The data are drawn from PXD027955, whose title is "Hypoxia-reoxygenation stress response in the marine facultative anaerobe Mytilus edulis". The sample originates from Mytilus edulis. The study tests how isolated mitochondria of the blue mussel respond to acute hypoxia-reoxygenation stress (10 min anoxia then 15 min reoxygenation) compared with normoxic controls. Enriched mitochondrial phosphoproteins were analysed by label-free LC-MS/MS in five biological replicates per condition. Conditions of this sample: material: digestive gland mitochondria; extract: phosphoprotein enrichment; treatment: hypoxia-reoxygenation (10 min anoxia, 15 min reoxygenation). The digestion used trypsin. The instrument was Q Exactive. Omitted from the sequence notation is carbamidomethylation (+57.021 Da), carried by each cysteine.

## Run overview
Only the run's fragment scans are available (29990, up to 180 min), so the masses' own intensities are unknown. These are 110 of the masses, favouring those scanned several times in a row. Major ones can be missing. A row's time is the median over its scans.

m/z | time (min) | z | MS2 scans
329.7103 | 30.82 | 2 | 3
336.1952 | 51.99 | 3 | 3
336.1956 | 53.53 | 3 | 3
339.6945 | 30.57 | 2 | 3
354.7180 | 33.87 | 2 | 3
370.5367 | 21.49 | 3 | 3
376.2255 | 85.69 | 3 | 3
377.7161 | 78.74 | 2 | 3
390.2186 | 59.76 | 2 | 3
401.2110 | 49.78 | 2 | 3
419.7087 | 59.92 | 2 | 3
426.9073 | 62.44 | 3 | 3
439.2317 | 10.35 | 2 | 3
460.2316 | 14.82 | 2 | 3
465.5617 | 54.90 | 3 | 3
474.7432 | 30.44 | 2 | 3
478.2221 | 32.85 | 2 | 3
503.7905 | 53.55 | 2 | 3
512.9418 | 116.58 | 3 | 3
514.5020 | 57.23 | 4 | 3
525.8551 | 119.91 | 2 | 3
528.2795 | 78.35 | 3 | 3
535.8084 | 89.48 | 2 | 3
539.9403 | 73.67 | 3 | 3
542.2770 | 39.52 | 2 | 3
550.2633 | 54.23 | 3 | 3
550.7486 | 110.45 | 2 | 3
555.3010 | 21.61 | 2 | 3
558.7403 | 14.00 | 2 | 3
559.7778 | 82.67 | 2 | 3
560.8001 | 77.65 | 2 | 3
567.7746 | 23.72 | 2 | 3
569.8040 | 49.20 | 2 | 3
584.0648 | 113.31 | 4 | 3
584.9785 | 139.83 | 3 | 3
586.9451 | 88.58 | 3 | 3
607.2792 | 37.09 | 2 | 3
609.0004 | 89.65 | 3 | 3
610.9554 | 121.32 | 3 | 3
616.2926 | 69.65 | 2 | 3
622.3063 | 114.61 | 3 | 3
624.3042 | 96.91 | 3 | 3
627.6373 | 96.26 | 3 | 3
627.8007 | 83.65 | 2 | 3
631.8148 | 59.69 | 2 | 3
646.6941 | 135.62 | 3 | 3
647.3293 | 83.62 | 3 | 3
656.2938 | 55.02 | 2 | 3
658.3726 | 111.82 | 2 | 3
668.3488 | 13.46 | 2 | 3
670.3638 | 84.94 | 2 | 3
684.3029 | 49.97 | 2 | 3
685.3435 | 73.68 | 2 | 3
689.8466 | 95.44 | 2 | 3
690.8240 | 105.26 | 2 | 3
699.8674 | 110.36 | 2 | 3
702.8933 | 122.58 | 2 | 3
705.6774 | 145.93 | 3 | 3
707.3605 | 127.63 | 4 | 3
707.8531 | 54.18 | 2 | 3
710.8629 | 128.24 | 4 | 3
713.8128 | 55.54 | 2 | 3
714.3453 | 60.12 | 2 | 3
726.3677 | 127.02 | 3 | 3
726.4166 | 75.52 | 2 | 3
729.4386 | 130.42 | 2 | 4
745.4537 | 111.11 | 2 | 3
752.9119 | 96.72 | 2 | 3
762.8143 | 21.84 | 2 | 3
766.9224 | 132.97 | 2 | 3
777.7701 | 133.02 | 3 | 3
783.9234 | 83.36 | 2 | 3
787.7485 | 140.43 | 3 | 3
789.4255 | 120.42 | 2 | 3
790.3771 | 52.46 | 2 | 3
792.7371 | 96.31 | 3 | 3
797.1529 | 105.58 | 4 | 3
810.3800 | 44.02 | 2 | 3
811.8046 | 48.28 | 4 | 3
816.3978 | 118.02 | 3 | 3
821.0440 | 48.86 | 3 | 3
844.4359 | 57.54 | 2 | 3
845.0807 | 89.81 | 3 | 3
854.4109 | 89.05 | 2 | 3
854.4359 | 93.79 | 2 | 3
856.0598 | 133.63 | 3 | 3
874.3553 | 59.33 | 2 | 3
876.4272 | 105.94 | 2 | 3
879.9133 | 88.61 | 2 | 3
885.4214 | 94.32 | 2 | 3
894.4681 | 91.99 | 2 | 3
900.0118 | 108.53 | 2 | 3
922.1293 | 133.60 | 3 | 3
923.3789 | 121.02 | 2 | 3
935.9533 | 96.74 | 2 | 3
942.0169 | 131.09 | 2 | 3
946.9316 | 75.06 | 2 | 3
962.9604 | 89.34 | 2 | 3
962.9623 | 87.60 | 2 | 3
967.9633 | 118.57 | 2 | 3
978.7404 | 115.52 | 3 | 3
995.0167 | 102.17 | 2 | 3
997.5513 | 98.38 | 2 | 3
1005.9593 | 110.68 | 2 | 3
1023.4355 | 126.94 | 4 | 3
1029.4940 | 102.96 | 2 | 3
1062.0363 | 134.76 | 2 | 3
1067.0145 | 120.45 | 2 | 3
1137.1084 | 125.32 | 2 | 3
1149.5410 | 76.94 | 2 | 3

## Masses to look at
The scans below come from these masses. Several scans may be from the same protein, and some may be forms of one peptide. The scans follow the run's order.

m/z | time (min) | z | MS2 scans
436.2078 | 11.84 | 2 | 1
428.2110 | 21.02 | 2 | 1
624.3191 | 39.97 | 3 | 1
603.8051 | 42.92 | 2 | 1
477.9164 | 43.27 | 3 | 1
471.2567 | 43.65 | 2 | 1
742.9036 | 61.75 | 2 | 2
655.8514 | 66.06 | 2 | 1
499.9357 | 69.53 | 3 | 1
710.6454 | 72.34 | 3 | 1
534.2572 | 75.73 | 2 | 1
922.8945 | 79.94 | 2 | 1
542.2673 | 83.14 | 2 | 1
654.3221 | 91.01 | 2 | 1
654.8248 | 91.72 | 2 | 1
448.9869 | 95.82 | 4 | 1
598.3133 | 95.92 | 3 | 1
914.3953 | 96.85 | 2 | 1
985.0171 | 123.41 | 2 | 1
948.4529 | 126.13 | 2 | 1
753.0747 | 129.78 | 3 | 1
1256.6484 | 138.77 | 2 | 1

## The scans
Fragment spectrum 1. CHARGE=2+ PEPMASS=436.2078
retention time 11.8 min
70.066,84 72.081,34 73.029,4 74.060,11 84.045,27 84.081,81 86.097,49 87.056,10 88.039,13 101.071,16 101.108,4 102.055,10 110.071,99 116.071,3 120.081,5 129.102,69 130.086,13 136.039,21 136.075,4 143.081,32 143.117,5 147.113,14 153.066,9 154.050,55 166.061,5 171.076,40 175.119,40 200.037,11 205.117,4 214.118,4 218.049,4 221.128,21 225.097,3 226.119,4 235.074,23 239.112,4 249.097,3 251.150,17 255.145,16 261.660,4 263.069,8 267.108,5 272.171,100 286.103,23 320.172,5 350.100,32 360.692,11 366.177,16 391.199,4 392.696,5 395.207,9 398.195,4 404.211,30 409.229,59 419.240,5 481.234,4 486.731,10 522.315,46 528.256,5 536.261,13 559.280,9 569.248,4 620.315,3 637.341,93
Putative peptide: SM(+15.99)DIHPR
Match probability: 99%
From: Hsp90 chaperone protein kinase-targeting subunit (MEDL_31405, A0A8S3SFA7)
What each peak is:
  175.119 y(1)
  272.171 y(2)
  409.229 y(3)
  522.315 y(4)
  261.660 y(4)(2+)
  637.341 y(5)
  392.696 y(6)(2+)
  235.074 b(2)
  350.100 b(3)
  255.145 y(2)-NH3
  620.315 y(5)-NH3
  360.692 y(6)-CH4SO(2+)
  171.076 b(2)-CH4SO
  286.103 b(3)-CH4SO
  404.211 prec-CH4SO(2+)
  251.150 IH internal
  263.069 M(+15.99)D internal
  366.177 DIH internal
  70.066 imm(P)
  86.097 imm(L/I)
  88.039 imm(D)
  110.071 imm(H)

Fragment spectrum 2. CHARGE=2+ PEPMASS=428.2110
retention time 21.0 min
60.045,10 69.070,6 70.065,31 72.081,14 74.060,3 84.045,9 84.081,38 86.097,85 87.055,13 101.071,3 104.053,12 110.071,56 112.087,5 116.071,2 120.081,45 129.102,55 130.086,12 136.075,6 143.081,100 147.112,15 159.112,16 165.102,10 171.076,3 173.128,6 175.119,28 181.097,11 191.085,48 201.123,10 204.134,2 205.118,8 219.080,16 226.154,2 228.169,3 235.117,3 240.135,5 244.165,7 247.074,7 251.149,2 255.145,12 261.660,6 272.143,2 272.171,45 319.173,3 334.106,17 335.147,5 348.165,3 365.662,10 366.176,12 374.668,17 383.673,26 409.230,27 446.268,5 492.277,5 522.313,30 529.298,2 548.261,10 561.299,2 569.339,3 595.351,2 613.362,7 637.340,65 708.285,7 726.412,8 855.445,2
Against scan 1, this peptide measures about 15.99 Da lighter. The peaks in common include scan 1's y(1), y(2), y(3), y(4), y(4)(2+) and y(5). Moved by the same mass: scan 1's b(2) to 219.080, b(3) to 334.106.
Putative peptide: SMDIHPR
Match probability: 95%
From: Hsp90 chaperone protein kinase-targeting subunit (MEDL_31405, A0A8S3SFA7)
What each peak is:
  175.119 y(1)
  272.171 y(2)
  409.230 y(3)
  522.313 y(4)
  261.660 y(4)(2+)
  637.340 y(5)
  319.173 y(5)(2+)
  219.080 b(2)
  334.106 b(3)
  255.145 y(2)-NH3
  60.045 a(1)
  191.085 a(2)
  235.117 HP internal
  247.074 MD internal
  251.149 IH internal
  366.176 DIH internal
  70.065 imm(P)
  86.097 imm(L/I)
  104.053 imm(M)
  110.071 imm(H)
  112.087 imm(R-NH3)

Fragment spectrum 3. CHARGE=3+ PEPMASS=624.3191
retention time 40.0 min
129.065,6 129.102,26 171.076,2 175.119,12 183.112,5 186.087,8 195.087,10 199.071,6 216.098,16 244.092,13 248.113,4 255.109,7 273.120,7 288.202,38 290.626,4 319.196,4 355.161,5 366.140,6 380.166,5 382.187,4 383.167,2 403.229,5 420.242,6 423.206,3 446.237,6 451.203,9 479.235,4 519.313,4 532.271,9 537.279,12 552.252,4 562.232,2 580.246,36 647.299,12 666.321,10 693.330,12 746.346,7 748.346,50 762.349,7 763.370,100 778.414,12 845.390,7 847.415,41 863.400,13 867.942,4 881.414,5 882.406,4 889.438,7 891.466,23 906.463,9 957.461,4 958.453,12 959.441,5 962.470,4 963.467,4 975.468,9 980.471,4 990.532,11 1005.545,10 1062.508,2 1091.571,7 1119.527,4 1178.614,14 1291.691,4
Putative peptide: HGANAEISTVKPEQYAR
Match probability: 99%
From: 1-phosphatidylinositol-5-phosphate 4-kinase (MEDL_59302, A0A8S3UTM7)
What each peak is:
  175.119 y(1)
  537.279 y(4)
  666.321 y(5)
  763.370 y(6)
  382.187 y(6)(2+)
  891.466 y(7)
  446.237 y(7)(2+)
  990.532 y(8)
  1091.571 y(9)
  1178.614 y(10)
  1291.691 y(11)
  195.087 b(2)
  380.166 b(4)
  451.203 b(5)
  580.246 b(6)
  290.626 b(6)(2+)
  693.330 b(7)
  881.414 b(9)
  980.471 b(10)
  746.346 y(6)-NH3
  248.113 b(3)-H2O
  562.232 b(6)-H2O
  762.349 b(8)-H2O
  863.400 b(9)-H2O
  962.470 b(10)-H2O
  423.206 a(5)
  552.252 a(6)
  129.065 GA internal
  186.087 AN internal
  355.161 PEQ internal
  963.467 b(10)-H2O M+1

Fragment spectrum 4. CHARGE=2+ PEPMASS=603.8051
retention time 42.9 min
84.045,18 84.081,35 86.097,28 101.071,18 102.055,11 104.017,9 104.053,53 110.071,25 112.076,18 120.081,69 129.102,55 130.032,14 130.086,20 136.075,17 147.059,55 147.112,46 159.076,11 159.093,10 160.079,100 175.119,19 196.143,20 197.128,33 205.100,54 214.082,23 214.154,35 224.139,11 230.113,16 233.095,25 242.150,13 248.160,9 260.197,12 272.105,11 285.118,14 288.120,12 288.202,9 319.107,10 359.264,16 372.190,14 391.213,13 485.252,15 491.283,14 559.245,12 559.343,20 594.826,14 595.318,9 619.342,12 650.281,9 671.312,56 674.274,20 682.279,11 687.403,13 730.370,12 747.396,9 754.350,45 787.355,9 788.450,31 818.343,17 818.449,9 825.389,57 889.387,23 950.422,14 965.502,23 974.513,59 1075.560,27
Putative peptide: MTGETQAEVLK
Match probability: 99%
From: LRRC16 (MEDL_34273, A0A8S3SGV3)
What each peak is:
  147.112 y(1)
  260.197 y(2)
  359.264 y(3)
  559.343 y(5)
  687.403 y(6)
  788.450 y(7)
  974.513 y(9)
  1075.560 y(10)
  233.095 b(2)
  129.102 y(1)-H2O
  130.086 y(1)-NH3
  272.105 b(3)-H2O
  205.100 a(2)
  288.120 TGE internal
  84.045 imm(E-H2O)
  84.081 imm(K-NH3)
  86.097 imm(L/I)
  101.071 imm(Q)
  102.055 imm(E)
  104.053 imm(M)
Apparently also in the isolation window: QLFAQQTAATK (2+), giving b(2) 242.150, y(2) 248.160, y(5) 491.283, y(6) 619.342, y(7) 747.396, y(9) 965.502

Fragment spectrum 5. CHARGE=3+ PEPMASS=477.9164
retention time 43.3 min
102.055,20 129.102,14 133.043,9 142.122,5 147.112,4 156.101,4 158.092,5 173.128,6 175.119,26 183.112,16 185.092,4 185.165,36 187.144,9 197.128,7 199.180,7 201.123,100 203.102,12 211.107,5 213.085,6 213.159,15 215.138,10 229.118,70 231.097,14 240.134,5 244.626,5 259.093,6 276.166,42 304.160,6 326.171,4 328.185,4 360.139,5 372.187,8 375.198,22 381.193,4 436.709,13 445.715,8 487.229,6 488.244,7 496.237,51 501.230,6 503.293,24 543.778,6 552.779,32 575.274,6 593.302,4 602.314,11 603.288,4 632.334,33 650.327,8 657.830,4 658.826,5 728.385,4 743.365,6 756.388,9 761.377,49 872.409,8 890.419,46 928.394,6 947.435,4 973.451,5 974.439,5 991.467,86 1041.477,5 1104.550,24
Putative peptide: VEVLTEEEKAER
Match probability: 99%
From: Hsp90 chaperone protein kinase-targeting subunit (MEDL_31405, A0A8S3SFA7)
What each peak is:
  175.119 y(1)
  304.160 y(2)
  375.198 y(3)
  503.293 y(4)
  632.334 y(5)
  761.377 y(6)
  381.193 y(6)(2+)
  890.419 y(7)
  445.715 y(7)(2+)
  991.467 y(8)
  496.237 y(8)(2+)
  1104.550 y(9)
  552.779 y(9)(2+)
  602.314 y(10)(2+)
  229.118 b(2)
  328.185 b(3)
  158.092 y(1)-NH3
  743.365 y(6)-H2O
  372.187 y(6)-H2O(2+)
  872.409 y(7)-H2O
  436.709 y(7)-H2O(2+)
  973.451 y(8)-H2O
  974.439 y(8)-NH3
  487.229 y(8)-H2O(2+)
  543.778 y(9)-H2O(2+)
  657.830 y(11)-H2O(2+)
  211.107 b(2)-H2O
  201.123 a(2)
  185.165 VL-CO internal
  187.144 LT-CO internal
  197.128 LT-H2O internal
  203.102 TE-CO internal
  213.085 TE-H2O internal
  213.159 VL internal
  215.138 LT internal
  231.097 TE internal
  259.093 EE internal
  360.139 TEE internal
  102.055 imm(E)

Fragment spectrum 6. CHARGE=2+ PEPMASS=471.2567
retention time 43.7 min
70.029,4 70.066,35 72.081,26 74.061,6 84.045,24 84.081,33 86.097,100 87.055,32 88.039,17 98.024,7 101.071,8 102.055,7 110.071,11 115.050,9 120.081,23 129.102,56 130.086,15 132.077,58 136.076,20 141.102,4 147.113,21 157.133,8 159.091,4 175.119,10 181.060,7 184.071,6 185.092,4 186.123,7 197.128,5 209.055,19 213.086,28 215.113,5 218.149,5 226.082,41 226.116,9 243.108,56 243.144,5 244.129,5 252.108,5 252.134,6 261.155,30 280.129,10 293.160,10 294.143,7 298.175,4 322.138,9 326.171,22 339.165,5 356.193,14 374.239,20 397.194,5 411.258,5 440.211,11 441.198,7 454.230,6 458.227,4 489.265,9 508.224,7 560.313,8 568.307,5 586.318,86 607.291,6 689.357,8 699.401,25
Putative peptide: NQLPDINK
Match probability: 99%
From: Hsp90 chaperone protein kinase-targeting subunit (MEDL_31405, A0A8S3SFA7)
What each peak is:
  147.113 y(1)
  261.155 y(2)
  374.239 y(3)
  489.265 y(4)
  586.318 y(5)
  699.401 y(6)
  243.108 b(2)
  356.193 b(3)
  129.102 y(1)-H2O
  130.086 y(1)-NH3
  243.144 y(2)-H2O
  244.129 y(2)-NH3
  568.307 y(5)-H2O
  226.082 b(2)-NH3
  339.165 b(3)-NH3
  87.055 a(1)
  215.113 a(2)
  185.092 PD-CO internal
  213.086 PD internal
  326.171 LPD internal
  440.211 PDIN internal
  454.230 QLPD internal
  70.066 imm(P)
  84.045 imm(Q-NH3)
  84.081 imm(K-NH3)
  86.097 imm(L/I)
  88.039 imm(D)
  101.071 imm(Q)

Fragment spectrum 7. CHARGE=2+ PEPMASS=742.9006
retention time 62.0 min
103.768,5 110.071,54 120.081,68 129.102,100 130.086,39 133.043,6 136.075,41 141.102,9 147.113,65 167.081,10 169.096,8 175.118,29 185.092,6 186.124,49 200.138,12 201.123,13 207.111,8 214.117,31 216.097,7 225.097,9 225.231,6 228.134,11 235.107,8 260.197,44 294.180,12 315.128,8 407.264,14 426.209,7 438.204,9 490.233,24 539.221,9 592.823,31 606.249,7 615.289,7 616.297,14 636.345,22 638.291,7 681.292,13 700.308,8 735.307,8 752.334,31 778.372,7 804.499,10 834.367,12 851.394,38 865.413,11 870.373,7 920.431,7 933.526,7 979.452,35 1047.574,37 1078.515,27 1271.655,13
Putative peptide: NVSHNEAVQVFLK
Match probability: 90%
From: a variant or close relative of SYNJ2BP (MEDL_25769, A0A8S3RZI4)
What each peak is:
  147.113 y(1)
  260.197 y(2)
  407.264 y(3)
  804.499 y(7)
  933.526 y(8)
  1047.574 y(9)
  592.823 y(10)(2+)
  1271.655 y(11)
  636.345 y(11)(2+)
  214.117 b(2)
  438.204 b(4)
  681.292 b(6)
  752.334 b(7)
  851.394 b(8)
  426.209 b(8)(2+)
  979.452 b(9)
  490.233 b(9)(2+)
  1078.515 b(10)
  129.102 y(1)-H2O
  130.086 y(1)-NH3
  735.307 b(7)-NH3
  834.367 b(8)-NH3
  186.124 a(2)
  200.138 VQ-CO internal
  225.097 SH internal
  228.134 VQ internal
  315.128 NEA internal
  110.071 imm(H)
  120.081 imm(F)

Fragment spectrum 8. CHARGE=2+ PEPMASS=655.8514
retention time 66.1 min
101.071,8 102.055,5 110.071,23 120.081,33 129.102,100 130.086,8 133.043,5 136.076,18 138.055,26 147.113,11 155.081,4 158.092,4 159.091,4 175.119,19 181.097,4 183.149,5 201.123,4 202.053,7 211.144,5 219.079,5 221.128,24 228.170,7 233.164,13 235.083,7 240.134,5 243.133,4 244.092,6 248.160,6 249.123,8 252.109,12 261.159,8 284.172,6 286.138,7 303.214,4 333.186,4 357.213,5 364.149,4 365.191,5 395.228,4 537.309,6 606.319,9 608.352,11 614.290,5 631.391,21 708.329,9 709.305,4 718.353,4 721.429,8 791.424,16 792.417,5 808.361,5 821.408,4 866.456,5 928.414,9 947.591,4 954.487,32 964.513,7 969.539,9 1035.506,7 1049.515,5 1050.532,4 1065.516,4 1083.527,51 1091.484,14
Putative peptide: VKEYCPLVFR
Match probability: 99%
From: 1-phosphatidylinositol-5-phosphate 4-kinase (MEDL_59302, A0A8S3UTM7)
What each peak is:
  175.119 y(1)
  631.391 y(5)
  791.424 y(6)
  954.487 y(7)
  1083.527 y(8)
  606.319 y(9)(2+)
  228.170 b(2)
  357.213 b(3)
  158.092 y(1)-NH3
  1065.516 y(8)-H2O
  211.144 b(2)-NH3
  102.055 imm(E)
  120.081 imm(F)
  133.043 imm(C(cam))
  136.076 imm(Y)

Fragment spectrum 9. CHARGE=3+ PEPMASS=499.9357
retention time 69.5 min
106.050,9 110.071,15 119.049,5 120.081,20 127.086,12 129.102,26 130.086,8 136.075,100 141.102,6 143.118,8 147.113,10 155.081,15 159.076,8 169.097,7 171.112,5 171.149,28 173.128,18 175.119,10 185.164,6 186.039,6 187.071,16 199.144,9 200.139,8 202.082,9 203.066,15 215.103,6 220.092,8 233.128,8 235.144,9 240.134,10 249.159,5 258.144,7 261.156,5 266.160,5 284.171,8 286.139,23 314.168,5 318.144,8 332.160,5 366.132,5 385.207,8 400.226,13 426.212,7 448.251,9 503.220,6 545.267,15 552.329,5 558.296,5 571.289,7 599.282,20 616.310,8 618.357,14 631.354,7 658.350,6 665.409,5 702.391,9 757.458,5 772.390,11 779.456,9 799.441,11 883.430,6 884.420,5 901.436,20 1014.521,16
Putative peptide: VVDAVIENLSSSHK
Match probability: 99%
From: LRRC16 (MEDL_34273, A0A8S3SGV3)
What each peak is:
  147.113 y(1)
  284.171 y(2)
  545.267 y(5)
  658.350 y(6)
  772.390 y(7)
  901.436 y(8)
  1014.521 y(9)
  199.144 b(2)
  314.168 b(3)
  385.207 b(4)
  129.102 y(1)-H2O
  130.086 y(1)-NH3
  266.160 y(2)-H2O
  883.430 y(8)-H2O
  171.149 a(2)
  286.139 VDA internal
  110.071 imm(H)

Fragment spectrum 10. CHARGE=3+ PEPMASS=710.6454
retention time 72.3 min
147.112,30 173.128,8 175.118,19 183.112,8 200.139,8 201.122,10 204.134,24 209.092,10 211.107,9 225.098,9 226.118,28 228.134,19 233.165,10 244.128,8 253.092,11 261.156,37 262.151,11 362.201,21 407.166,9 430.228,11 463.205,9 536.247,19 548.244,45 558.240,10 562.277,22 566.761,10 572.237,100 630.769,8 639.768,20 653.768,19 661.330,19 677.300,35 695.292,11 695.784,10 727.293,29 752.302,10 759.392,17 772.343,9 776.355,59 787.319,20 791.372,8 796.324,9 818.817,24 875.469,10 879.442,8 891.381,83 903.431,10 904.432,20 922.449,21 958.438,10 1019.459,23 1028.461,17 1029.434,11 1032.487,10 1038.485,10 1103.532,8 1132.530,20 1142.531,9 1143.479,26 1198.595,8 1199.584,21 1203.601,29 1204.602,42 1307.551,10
Putative peptide: ERFDIDDHDYM(+15.99)NSLTNK via the M+1 peak
Match probability: 95%
From: 1-phosphatidylinositol-5-phosphate 4-kinase (MEDL_59302, A0A8S3UTM7)
What each peak is:
  147.112 y(1)
  261.156 y(2)
  362.201 y(3)
  677.300 y(11)(2+)
  548.244 b(4)
  661.330 b(5)
  776.355 b(6)
  891.381 b(7)
  1143.479 b(9)
  572.237 b(9)(2+)
  653.768 b(10)(2+)
  727.293 b(11)(2+)
  244.128 y(2)-NH3
  818.817 b(13)-H2O(2+)
  173.128 SL-CO internal
  183.112 SL-H2O internal
  201.122 SL internal
  225.098 DH-CO internal
  253.092 DH internal

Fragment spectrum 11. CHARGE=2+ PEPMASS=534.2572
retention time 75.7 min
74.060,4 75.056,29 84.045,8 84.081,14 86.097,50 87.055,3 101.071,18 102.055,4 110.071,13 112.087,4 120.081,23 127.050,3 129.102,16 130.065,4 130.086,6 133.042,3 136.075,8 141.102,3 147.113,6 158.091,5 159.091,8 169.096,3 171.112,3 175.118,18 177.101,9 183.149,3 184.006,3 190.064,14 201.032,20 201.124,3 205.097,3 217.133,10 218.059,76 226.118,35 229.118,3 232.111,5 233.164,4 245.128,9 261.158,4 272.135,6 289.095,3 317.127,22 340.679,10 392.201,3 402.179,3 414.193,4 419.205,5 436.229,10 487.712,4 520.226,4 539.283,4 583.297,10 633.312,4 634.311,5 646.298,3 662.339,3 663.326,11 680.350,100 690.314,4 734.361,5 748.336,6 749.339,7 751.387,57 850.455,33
Putative peptide: GCVAPFFNR
Match probability: 99%
From: Hsp90 chaperone protein kinase-targeting subunit (MEDL_31405, A0A8S3SFA7)
What each peak is:
  175.118 y(1)
  436.229 y(3)
  583.297 y(4)
  680.350 y(5)
  340.679 y(5)(2+)
  751.387 y(6)
  850.455 y(7)
  218.059 b(2)
  317.127 b(3)
  158.091 y(1)-NH3
  272.135 y(2)-NH3
  419.205 y(3)-NH3
  663.326 y(5)-NH3
  734.361 y(6)-NH3
  190.064 a(2)
  141.102 AP-CO internal
  169.096 AP internal
  171.112 VA internal
  217.133 PF-CO internal
  245.128 PF internal
  87.055 imm(N)
  112.087 imm(R-NH3)
  120.081 imm(F)
  133.042 imm(C(cam))

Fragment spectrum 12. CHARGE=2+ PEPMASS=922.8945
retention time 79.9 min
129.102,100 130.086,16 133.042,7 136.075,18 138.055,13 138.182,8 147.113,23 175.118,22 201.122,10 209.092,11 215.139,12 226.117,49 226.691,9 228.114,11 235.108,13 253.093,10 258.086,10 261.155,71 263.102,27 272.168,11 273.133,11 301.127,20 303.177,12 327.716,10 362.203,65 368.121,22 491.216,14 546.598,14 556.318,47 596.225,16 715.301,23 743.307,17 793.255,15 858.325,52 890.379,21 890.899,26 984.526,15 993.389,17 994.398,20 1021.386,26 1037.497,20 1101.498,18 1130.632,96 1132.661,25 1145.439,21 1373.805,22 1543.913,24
Putative peptide: FDIDDHDYM(+15.99)NSLTNK via the M+1 peak
Match probability: 99%
From: 1-phosphatidylinositol-5-phosphate 4-kinase (MEDL_59302, A0A8S3UTM7)
What each peak is:
  147.113 y(1)
  261.155 y(2)
  362.203 y(3)
  1101.498 y(9)
  263.102 b(2)
  491.216 b(4)
  743.307 b(6)
  858.325 b(7)
  1021.386 b(8)
  129.102 y(1)-H2O
  130.086 y(1)-NH3
  235.108 a(2)
  715.301 a(6)
  993.389 a(8)
  368.121 DDH internal
  136.075 imm(Y)
  994.398 a(8) M+1

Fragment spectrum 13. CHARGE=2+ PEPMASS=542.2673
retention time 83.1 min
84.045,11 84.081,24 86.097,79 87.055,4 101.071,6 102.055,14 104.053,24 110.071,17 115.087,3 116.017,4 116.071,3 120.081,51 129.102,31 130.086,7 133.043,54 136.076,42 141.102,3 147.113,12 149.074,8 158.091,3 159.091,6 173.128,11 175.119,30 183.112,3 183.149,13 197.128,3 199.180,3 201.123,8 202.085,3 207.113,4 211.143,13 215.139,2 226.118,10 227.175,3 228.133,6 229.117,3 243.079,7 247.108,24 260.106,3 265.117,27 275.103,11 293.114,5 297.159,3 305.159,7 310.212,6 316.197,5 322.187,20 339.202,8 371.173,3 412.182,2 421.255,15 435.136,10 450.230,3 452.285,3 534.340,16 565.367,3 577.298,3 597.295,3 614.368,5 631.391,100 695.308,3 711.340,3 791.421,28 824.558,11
Against scan 8, the neutral mass is about 227.17 Da lighter. The peaks in common include scan 8's y(1), y(5) and y(6).
Putative peptide: EYCPLVFR
Match probability: 99%
From: 1-phosphatidylinositol-5-phosphate 4-kinase (MEDL_59302, A0A8S3UTM7)
What each peak is:
  175.119 y(1)
  322.187 y(2)
  421.255 y(3)
  534.340 y(4)
  631.391 y(5)
  316.197 y(5)(2+)
  791.421 y(6)
  293.114 b(2)
  158.091 y(1)-NH3
  305.159 y(2)-NH3
  614.368 y(5)-NH3
  275.103 b(2)-H2O
  435.136 b(3)-H2O
  102.055 a(1)
  265.117 a(2)
  183.149 PL-CO internal
  211.143 PL internal
  310.212 PLV internal
  371.173 CPL internal
  84.045 imm(E-H2O)
  86.097 imm(L/I)
  120.081 imm(F)
  133.043 imm(C(cam))
  136.076 imm(Y)

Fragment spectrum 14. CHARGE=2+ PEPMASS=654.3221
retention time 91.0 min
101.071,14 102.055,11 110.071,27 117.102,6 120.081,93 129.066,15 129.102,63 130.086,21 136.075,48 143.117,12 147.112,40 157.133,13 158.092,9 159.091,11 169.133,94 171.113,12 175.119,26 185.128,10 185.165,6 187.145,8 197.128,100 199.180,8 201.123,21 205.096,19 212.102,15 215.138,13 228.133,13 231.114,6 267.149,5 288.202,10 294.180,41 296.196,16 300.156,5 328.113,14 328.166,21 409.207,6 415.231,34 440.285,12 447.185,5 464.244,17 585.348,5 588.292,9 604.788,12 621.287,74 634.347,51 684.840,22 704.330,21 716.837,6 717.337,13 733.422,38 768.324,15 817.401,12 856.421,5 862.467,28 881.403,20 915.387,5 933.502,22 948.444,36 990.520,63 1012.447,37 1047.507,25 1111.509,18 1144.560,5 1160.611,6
Putative peptide: VPVMLM(+15.99)PDDFK
Match probability: 99%
From: 1-phosphatidylinositol-5-phosphate 4-kinase (MEDL_59302, A0A8S3UTM7)
What each peak is:
  147.112 y(1)
  294.180 y(2)
  409.207 y(3)
  621.287 y(5)
  768.324 y(6)
  881.403 y(7)
  1012.447 y(8)
  1111.509 y(9)
  604.788 y(10)(2+)
  197.128 b(2)
  296.196 b(3)
  129.102 y(1)-H2O
  130.086 y(1)-NH3
  948.444 y(8)-CH4SO
  169.133 a(2)
  328.113 PDD internal
  328.166 PVM internal
  120.081 imm(F)

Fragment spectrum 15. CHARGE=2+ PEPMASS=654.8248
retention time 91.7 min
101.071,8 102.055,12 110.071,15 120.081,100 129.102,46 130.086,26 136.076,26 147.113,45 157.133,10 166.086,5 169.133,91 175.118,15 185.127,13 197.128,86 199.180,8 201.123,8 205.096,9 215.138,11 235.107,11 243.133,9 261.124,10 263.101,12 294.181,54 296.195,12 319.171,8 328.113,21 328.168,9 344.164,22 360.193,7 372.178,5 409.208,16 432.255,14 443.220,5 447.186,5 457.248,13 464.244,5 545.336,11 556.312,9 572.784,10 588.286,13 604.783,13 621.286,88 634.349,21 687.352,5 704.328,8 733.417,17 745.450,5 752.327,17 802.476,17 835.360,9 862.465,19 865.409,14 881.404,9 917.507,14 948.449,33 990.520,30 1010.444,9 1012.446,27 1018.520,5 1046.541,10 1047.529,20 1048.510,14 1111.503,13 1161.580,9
Putative peptide: VPVM(+15.99)LMPDDFK via the M+1 peak
Match probability: 99%
From: 1-phosphatidylinositol-5-phosphate 4-kinase (MEDL_59302, A0A8S3UTM7)
What each peak is:
  147.113 y(1)
  294.181 y(2)
  409.208 y(3)
  621.286 y(5)
  752.327 y(6)
  865.409 y(7)
  1012.446 y(8)
  1111.503 y(9)
  604.783 y(10)(2+)
  197.128 b(2)
  296.195 b(3)
  556.312 b(5)
  687.352 b(6)
  129.102 y(1)-H2O
  130.086 y(1)-NH3
  948.449 y(8)-CH4SO
  572.784 y(10)-CH4SO(2+)
  169.133 a(2)
  235.107 DF-CO internal
  261.124 M(+15.99)L internal
  263.101 DF internal
  328.113 PDD internal
  344.164 PVM(+15.99) internal
  360.193 VM(+15.99)L internal
  457.248 PVM(+15.99)L internal
  588.286 PVM(+15.99)LM internal
  120.081 imm(F)

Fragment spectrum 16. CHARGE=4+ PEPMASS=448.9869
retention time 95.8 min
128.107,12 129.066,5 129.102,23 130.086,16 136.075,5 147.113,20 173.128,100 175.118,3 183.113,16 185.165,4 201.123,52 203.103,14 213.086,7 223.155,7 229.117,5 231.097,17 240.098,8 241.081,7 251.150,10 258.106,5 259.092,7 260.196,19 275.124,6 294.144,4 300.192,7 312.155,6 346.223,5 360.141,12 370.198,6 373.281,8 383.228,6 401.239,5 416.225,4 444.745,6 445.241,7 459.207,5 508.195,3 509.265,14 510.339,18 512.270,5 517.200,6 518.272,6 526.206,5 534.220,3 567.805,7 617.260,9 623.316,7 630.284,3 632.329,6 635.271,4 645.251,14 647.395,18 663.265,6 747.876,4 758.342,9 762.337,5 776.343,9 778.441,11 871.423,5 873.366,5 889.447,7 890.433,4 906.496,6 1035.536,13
Putative peptide: SLVTEEVEQMHHILK
Match probability: 99%
From: 1-phosphatidylinositol-5-phosphate 4-kinase (MEDL_59302, A0A8S3UTM7)
What each peak is:
  147.113 y(1)
  260.196 y(2)
  373.281 y(3)
  510.339 y(4)
  647.395 y(5)
  778.441 y(6)
  906.496 y(7)
  1035.536 y(8)
  518.272 y(8)(2+)
  567.805 y(9)(2+)
  632.329 y(10)(2+)
  201.123 b(2)
  300.192 b(3)
  401.239 b(4)
  129.102 y(1)-H2O
  130.086 y(1)-NH3
  445.241 y(7)-NH3(2+)
  509.265 y(8)-H2O(2+)
  183.113 b(2)-H2O
  383.228 b(4)-H2O
  512.270 b(5)-H2O
  173.128 a(2)
  203.103 TE-CO internal
  213.086 TE-H2O internal
  223.155 HI-CO internal
  229.117 EV internal
  231.097 TE internal
  240.098 EQ-H2O internal
  241.081 EE-H2O internal
  251.150 HI internal
  258.106 EQ internal
  259.092 EE internal
  275.124 HH internal
  360.141 TEE internal
  459.207 VTEE internal
  526.206 EQMH internal
  534.220 QMHH internal

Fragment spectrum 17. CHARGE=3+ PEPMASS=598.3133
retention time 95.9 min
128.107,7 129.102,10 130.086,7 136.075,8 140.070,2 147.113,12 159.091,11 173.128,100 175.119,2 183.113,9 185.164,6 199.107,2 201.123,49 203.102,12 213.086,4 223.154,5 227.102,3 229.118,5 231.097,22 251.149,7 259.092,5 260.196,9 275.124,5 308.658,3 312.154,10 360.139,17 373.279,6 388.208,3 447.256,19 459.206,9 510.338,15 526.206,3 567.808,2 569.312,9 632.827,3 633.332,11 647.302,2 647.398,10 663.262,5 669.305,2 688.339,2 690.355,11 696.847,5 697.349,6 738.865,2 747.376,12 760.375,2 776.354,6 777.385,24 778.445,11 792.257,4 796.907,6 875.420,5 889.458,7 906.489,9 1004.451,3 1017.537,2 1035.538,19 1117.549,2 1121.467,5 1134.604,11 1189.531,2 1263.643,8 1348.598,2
Same neutral mass as scan 16, at another charge and at about the same time. The peaks in common include that scan's y(2), y(3), y(4), y(5), y(6), y(7), y(8) and y(9)(2+).
Putative peptide: SLVTEEVEQMHHILK
Match probability: 99%
From: 1-phosphatidylinositol-5-phosphate 4-kinase (MEDL_59302, A0A8S3UTM7)
What each peak is:
  147.113 y(1)
  260.196 y(2)
  373.279 y(3)
  510.338 y(4)
  647.398 y(5)
  778.445 y(6)
  906.489 y(7)
  1035.538 y(8)
  1134.604 y(9)
  567.808 y(9)(2+)
  1263.643 y(10)
  696.847 y(11)(2+)
  747.376 y(12)(2+)
  796.907 y(13)(2+)
  201.123 b(2)
  129.102 y(1)-H2O
  130.086 y(1)-NH3
  889.458 y(7)-NH3
  1017.537 y(8)-H2O
  688.339 y(11)-NH3(2+)
  738.865 y(12)-NH3(2+)
  183.113 b(2)-H2O
  173.128 a(2)
  203.102 TE-CO internal
  213.086 TE-H2O internal
  223.154 HI-CO internal
  229.118 EV internal
  231.097 TE internal
  251.149 HI internal
  259.092 EE internal
  275.124 HH internal
  360.139 TEE internal
  388.208 HHI internal
  459.206 VTEE internal
  526.206 EQMH internal
  697.349 y(11)(2+) M+1

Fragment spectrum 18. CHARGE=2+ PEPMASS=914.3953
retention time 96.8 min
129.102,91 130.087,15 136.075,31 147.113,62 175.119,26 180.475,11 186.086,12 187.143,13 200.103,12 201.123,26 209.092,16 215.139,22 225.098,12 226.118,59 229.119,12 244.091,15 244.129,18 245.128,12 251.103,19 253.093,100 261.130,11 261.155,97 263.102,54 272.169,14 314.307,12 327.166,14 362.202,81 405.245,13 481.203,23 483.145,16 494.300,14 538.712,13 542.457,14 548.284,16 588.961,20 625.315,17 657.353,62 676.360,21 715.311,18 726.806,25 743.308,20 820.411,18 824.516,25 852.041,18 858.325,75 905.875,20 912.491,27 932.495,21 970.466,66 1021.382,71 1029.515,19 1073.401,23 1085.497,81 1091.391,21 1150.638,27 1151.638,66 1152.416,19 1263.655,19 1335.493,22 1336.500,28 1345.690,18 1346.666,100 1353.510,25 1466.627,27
Putative peptide: FDIDDHDYMNSLTNK
Match probability: 99%
From: 1-phosphatidylinositol-5-phosphate 4-kinase (MEDL_59302, A0A8S3UTM7)
What each peak is:
  147.113 y(1)
  261.155 y(2)
  362.202 y(3)
  676.360 y(6)
  970.466 y(8)
  1085.497 y(9)
  726.806 y(12)(2+)
  263.102 b(2)
  858.325 b(7)
  1021.382 b(8)
  1353.510 b(11)
  129.102 y(1)-H2O
  130.087 y(1)-NH3
  244.129 y(2)-NH3
  1335.493 b(11)-H2O
  905.875 prec-NH3(2+)
  187.143 LT-CO internal
  201.123 SL internal
  215.139 LT internal
  225.098 DH-CO internal
  229.119 DI internal
  253.093 DH internal
  481.203 IDDH internal
  483.145 DDHD internal
  136.075 imm(Y)
  1336.500 b(11)-H2O M+1

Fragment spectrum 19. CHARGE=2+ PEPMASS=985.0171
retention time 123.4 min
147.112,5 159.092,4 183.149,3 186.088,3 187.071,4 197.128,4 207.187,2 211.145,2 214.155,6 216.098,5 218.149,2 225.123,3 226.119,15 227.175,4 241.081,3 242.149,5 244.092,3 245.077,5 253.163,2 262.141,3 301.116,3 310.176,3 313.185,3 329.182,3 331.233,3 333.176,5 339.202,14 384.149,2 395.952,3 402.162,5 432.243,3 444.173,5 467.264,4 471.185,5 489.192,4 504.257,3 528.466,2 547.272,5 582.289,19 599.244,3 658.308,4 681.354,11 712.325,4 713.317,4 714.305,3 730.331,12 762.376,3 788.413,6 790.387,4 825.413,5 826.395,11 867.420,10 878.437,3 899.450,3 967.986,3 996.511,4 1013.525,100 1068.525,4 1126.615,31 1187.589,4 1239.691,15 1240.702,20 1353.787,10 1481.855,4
Putative peptide: DANTSQLLLPQLQDVADK
Match probability: 99%
From: LRRC16 (MEDL_34273, A0A8S3SGV3)
What each peak is:
  147.112 y(1)
  262.141 y(2)
  333.176 y(3)
  432.243 y(4)
  547.272 y(5)
  788.413 y(7)
  1013.525 y(9)
  1126.615 y(10)
  1239.691 y(11)
  187.071 b(2)
  301.116 b(3)
  402.162 b(4)
  489.192 b(5)
  730.331 b(7)
  658.308 y(6)-NH3
  899.450 y(8)-NH3
  384.149 b(4)-H2O
  471.185 b(5)-H2O
  599.244 b(6)-H2O
  712.325 b(7)-H2O
  713.317 b(7)-NH3
  825.413 b(8)-H2O
  826.395 b(8)-NH3
  183.149 LP-CO internal
  186.088 AN internal
  211.145 LP internal
  214.155 QL-CO internal
  216.098 NT internal
  226.119 PQ internal
  227.175 LL internal
  242.149 QL internal
  244.092 QD internal
  329.182 SQL internal
  339.202 LPQ internal
  582.289 PQLQD internal
  681.354 PQLQDV internal
  1240.702 y(11) M+1

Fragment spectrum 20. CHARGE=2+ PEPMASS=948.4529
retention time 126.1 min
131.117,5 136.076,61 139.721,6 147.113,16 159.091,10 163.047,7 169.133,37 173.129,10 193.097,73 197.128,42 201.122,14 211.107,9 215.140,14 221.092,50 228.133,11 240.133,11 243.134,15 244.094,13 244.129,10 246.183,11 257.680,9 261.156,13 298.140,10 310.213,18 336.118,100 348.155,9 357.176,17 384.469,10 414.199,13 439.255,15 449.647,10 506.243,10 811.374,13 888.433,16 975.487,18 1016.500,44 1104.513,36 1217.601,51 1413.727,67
Putative peptide: GYDFPVLESYTTYVNK
Match probability: 99%
From: MRPL48 (MEDL_28399, A0A8S3S5L9)
What each peak is:
  147.113 y(1)
  261.156 y(2)
  888.433 y(7)
  975.487 y(8)
  1104.513 y(9)
  1217.601 y(10)
  1413.727 y(12)
  221.092 b(2)
  336.118 b(3)
  244.129 y(2)-NH3
  193.097 a(2)
  169.133 PV-CO internal
  197.128 PV internal
  215.140 LE-CO internal
  243.134 LE internal
  310.213 PVL internal
  439.255 PVLE internal
  136.076 imm(Y)

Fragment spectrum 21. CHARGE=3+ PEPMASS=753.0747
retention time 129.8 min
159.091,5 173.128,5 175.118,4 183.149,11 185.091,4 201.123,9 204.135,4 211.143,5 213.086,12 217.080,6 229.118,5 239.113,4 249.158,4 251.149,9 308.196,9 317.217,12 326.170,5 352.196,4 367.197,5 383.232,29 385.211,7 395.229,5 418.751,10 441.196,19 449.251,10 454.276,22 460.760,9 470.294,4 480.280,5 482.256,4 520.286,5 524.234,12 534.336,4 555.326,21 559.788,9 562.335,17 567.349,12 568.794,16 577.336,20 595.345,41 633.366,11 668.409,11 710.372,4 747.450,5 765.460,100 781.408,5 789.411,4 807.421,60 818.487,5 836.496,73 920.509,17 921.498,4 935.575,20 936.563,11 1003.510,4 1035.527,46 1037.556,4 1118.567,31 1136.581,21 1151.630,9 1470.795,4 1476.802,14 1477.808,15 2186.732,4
Putative peptide: ADPPLSSLPDLDTVAPLTHLGK
Match probability: 90%
From: LRRC16 (MEDL_34273, A0A8S3SGV3)
What each peak is:
  204.135 y(2)
  317.217 y(3)
  454.276 y(4)
  555.326 y(5)
  668.409 y(6)
  765.460 y(7)
  383.232 y(7)(2+)
  836.496 y(8)
  418.751 y(8)(2+)
  1151.630 y(11)
  1476.802 y(14)
  781.408 b(8)
  747.450 y(7)-H2O
  818.487 y(8)-H2O
  308.196 PPL internal
  326.170 LPD internal
  352.196 LTH internal
  395.229 PPLS internal
  441.196 PDLD internal
  449.251 PLTH internal
  482.256 PPLSS internal
  562.335 PLTHL internal
  595.345 PPLSSL internal
  1477.808 y(14) M+1

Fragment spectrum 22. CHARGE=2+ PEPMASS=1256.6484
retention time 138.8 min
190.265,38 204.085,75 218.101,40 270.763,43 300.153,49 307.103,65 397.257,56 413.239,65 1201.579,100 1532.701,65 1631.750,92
Putative peptide: DIALLQQVVAEMPQEEASYHIK
Match probability: 90%
From: Hsp90 chaperone protein kinase-targeting subunit (MEDL_31405, A0A8S3SFA7)
What each peak is:
  397.257 y(3)
  1201.579 y(10)
  1532.701 y(13)
  1631.750 y(14)
  300.153 b(3)
  413.239 b(4)

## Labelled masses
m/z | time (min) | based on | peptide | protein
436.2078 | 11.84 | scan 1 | SM(+15.99)DIHPR | Hsp90 chaperone protein kinase-targeting subunit (A0A8S3SFA7)
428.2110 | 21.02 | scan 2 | SMDIHPR | Hsp90 chaperone protein kinase-targeting subunit (A0A8S3SFA7)
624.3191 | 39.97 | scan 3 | HGANAEISTVKPEQYAR | 1-phosphatidylinositol-5-phosphate 4-kinase (A0A8S3UTM7)
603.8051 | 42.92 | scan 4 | MTGETQAEVLK | LRRC16 (A0A8S3SGV3)
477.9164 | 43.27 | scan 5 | VEVLTEEEKAER | Hsp90 chaperone protein kinase-targeting subunit (A0A8S3SFA7)
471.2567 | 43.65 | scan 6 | NQLPDINK | Hsp90 chaperone protein kinase-targeting subunit (A0A8S3SFA7)
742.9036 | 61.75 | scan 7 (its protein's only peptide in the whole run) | NVSHNEAVQVFLK | a variant or close relative of SYNJ2BP (A0A8S3RZI4) (rests on one peptide)
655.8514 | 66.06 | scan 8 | VKEYCPLVFR | 1-phosphatidylinositol-5-phosphate 4-kinase (A0A8S3UTM7)
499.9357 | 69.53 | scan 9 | VVDAVIENLSSSHK | LRRC16 (A0A8S3SGV3)
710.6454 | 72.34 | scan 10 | ERFDIDDHDYM(+15.99)NSLTNK via the M+1 peak | 1-phosphatidylinositol-5-phosphate 4-kinase (A0A8S3UTM7)
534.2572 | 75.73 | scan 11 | GCVAPFFNR | Hsp90 chaperone protein kinase-targeting subunit (A0A8S3SFA7)
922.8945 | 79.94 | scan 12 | FDIDDHDYM(+15.99)NSLTNK via the M+1 peak | 1-phosphatidylinositol-5-phosphate 4-kinase (A0A8S3UTM7)
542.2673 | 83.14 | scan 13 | EYCPLVFR | 1-phosphatidylinositol-5-phosphate 4-kinase (A0A8S3UTM7)
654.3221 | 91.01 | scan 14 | VPVMLM(+15.99)PDDFK | 1-phosphatidylinositol-5-phosphate 4-kinase (A0A8S3UTM7)
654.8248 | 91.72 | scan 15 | VPVM(+15.99)LMPDDFK via the M+1 peak | 1-phosphatidylinositol-5-phosphate 4-kinase (A0A8S3UTM7)
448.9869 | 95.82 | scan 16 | SLVTEEVEQMHHILK | 1-phosphatidylinositol-5-phosphate 4-kinase (A0A8S3UTM7)
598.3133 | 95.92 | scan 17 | SLVTEEVEQMHHILK | 1-phosphatidylinositol-5-phosphate 4-kinase (A0A8S3UTM7)
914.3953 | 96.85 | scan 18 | FDIDDHDYMNSLTNK | 1-phosphatidylinositol-5-phosphate 4-kinase (A0A8S3UTM7)
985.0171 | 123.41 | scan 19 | DANTSQLLLPQLQDVADK | LRRC16 (A0A8S3SGV3)
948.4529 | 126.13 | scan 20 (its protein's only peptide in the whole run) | GYDFPVLESYTTYVNK | MRPL48 (A0A8S3S5L9) (rests on one peptide)
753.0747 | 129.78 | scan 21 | ADPPLSSLPDLDTVAPLTHLGK | LRRC16 (A0A8S3SGV3)
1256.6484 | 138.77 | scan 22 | DIALLQQVVAEMPQEEASYHIK | Hsp90 chaperone protein kinase-targeting subunit (A0A8S3SFA7)

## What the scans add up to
- Scans 1, 2, 5, 6, 11 and 22: 5 peptides of Hsp90 chaperone protein kinase-targeting subunit (MEDL_31405, A0A8S3SFA7). These scans cover residues 76-83, 136-147, 225-240 and 313-334 of its 375 residues.
- Scans 3, 8, 10, 12, 13, 14, 15, 16, 17 and 18: 7 peptides of 1-phosphatidylinositol-5-phosphate 4-kinase (MEDL_59302, A0A8S3UTM7). These scans cover residues 46-56, 79-88, 92-108, 135-149 and 397-413 of its 424 residues.
- Scans 4, 9, 19 and 21: 4 peptides of LRRC16 (MEDL_34273, A0A8S3SGV3). These scans cover residues 172-182, 665-682, 749-762 and 909-930 of its 1363 residues.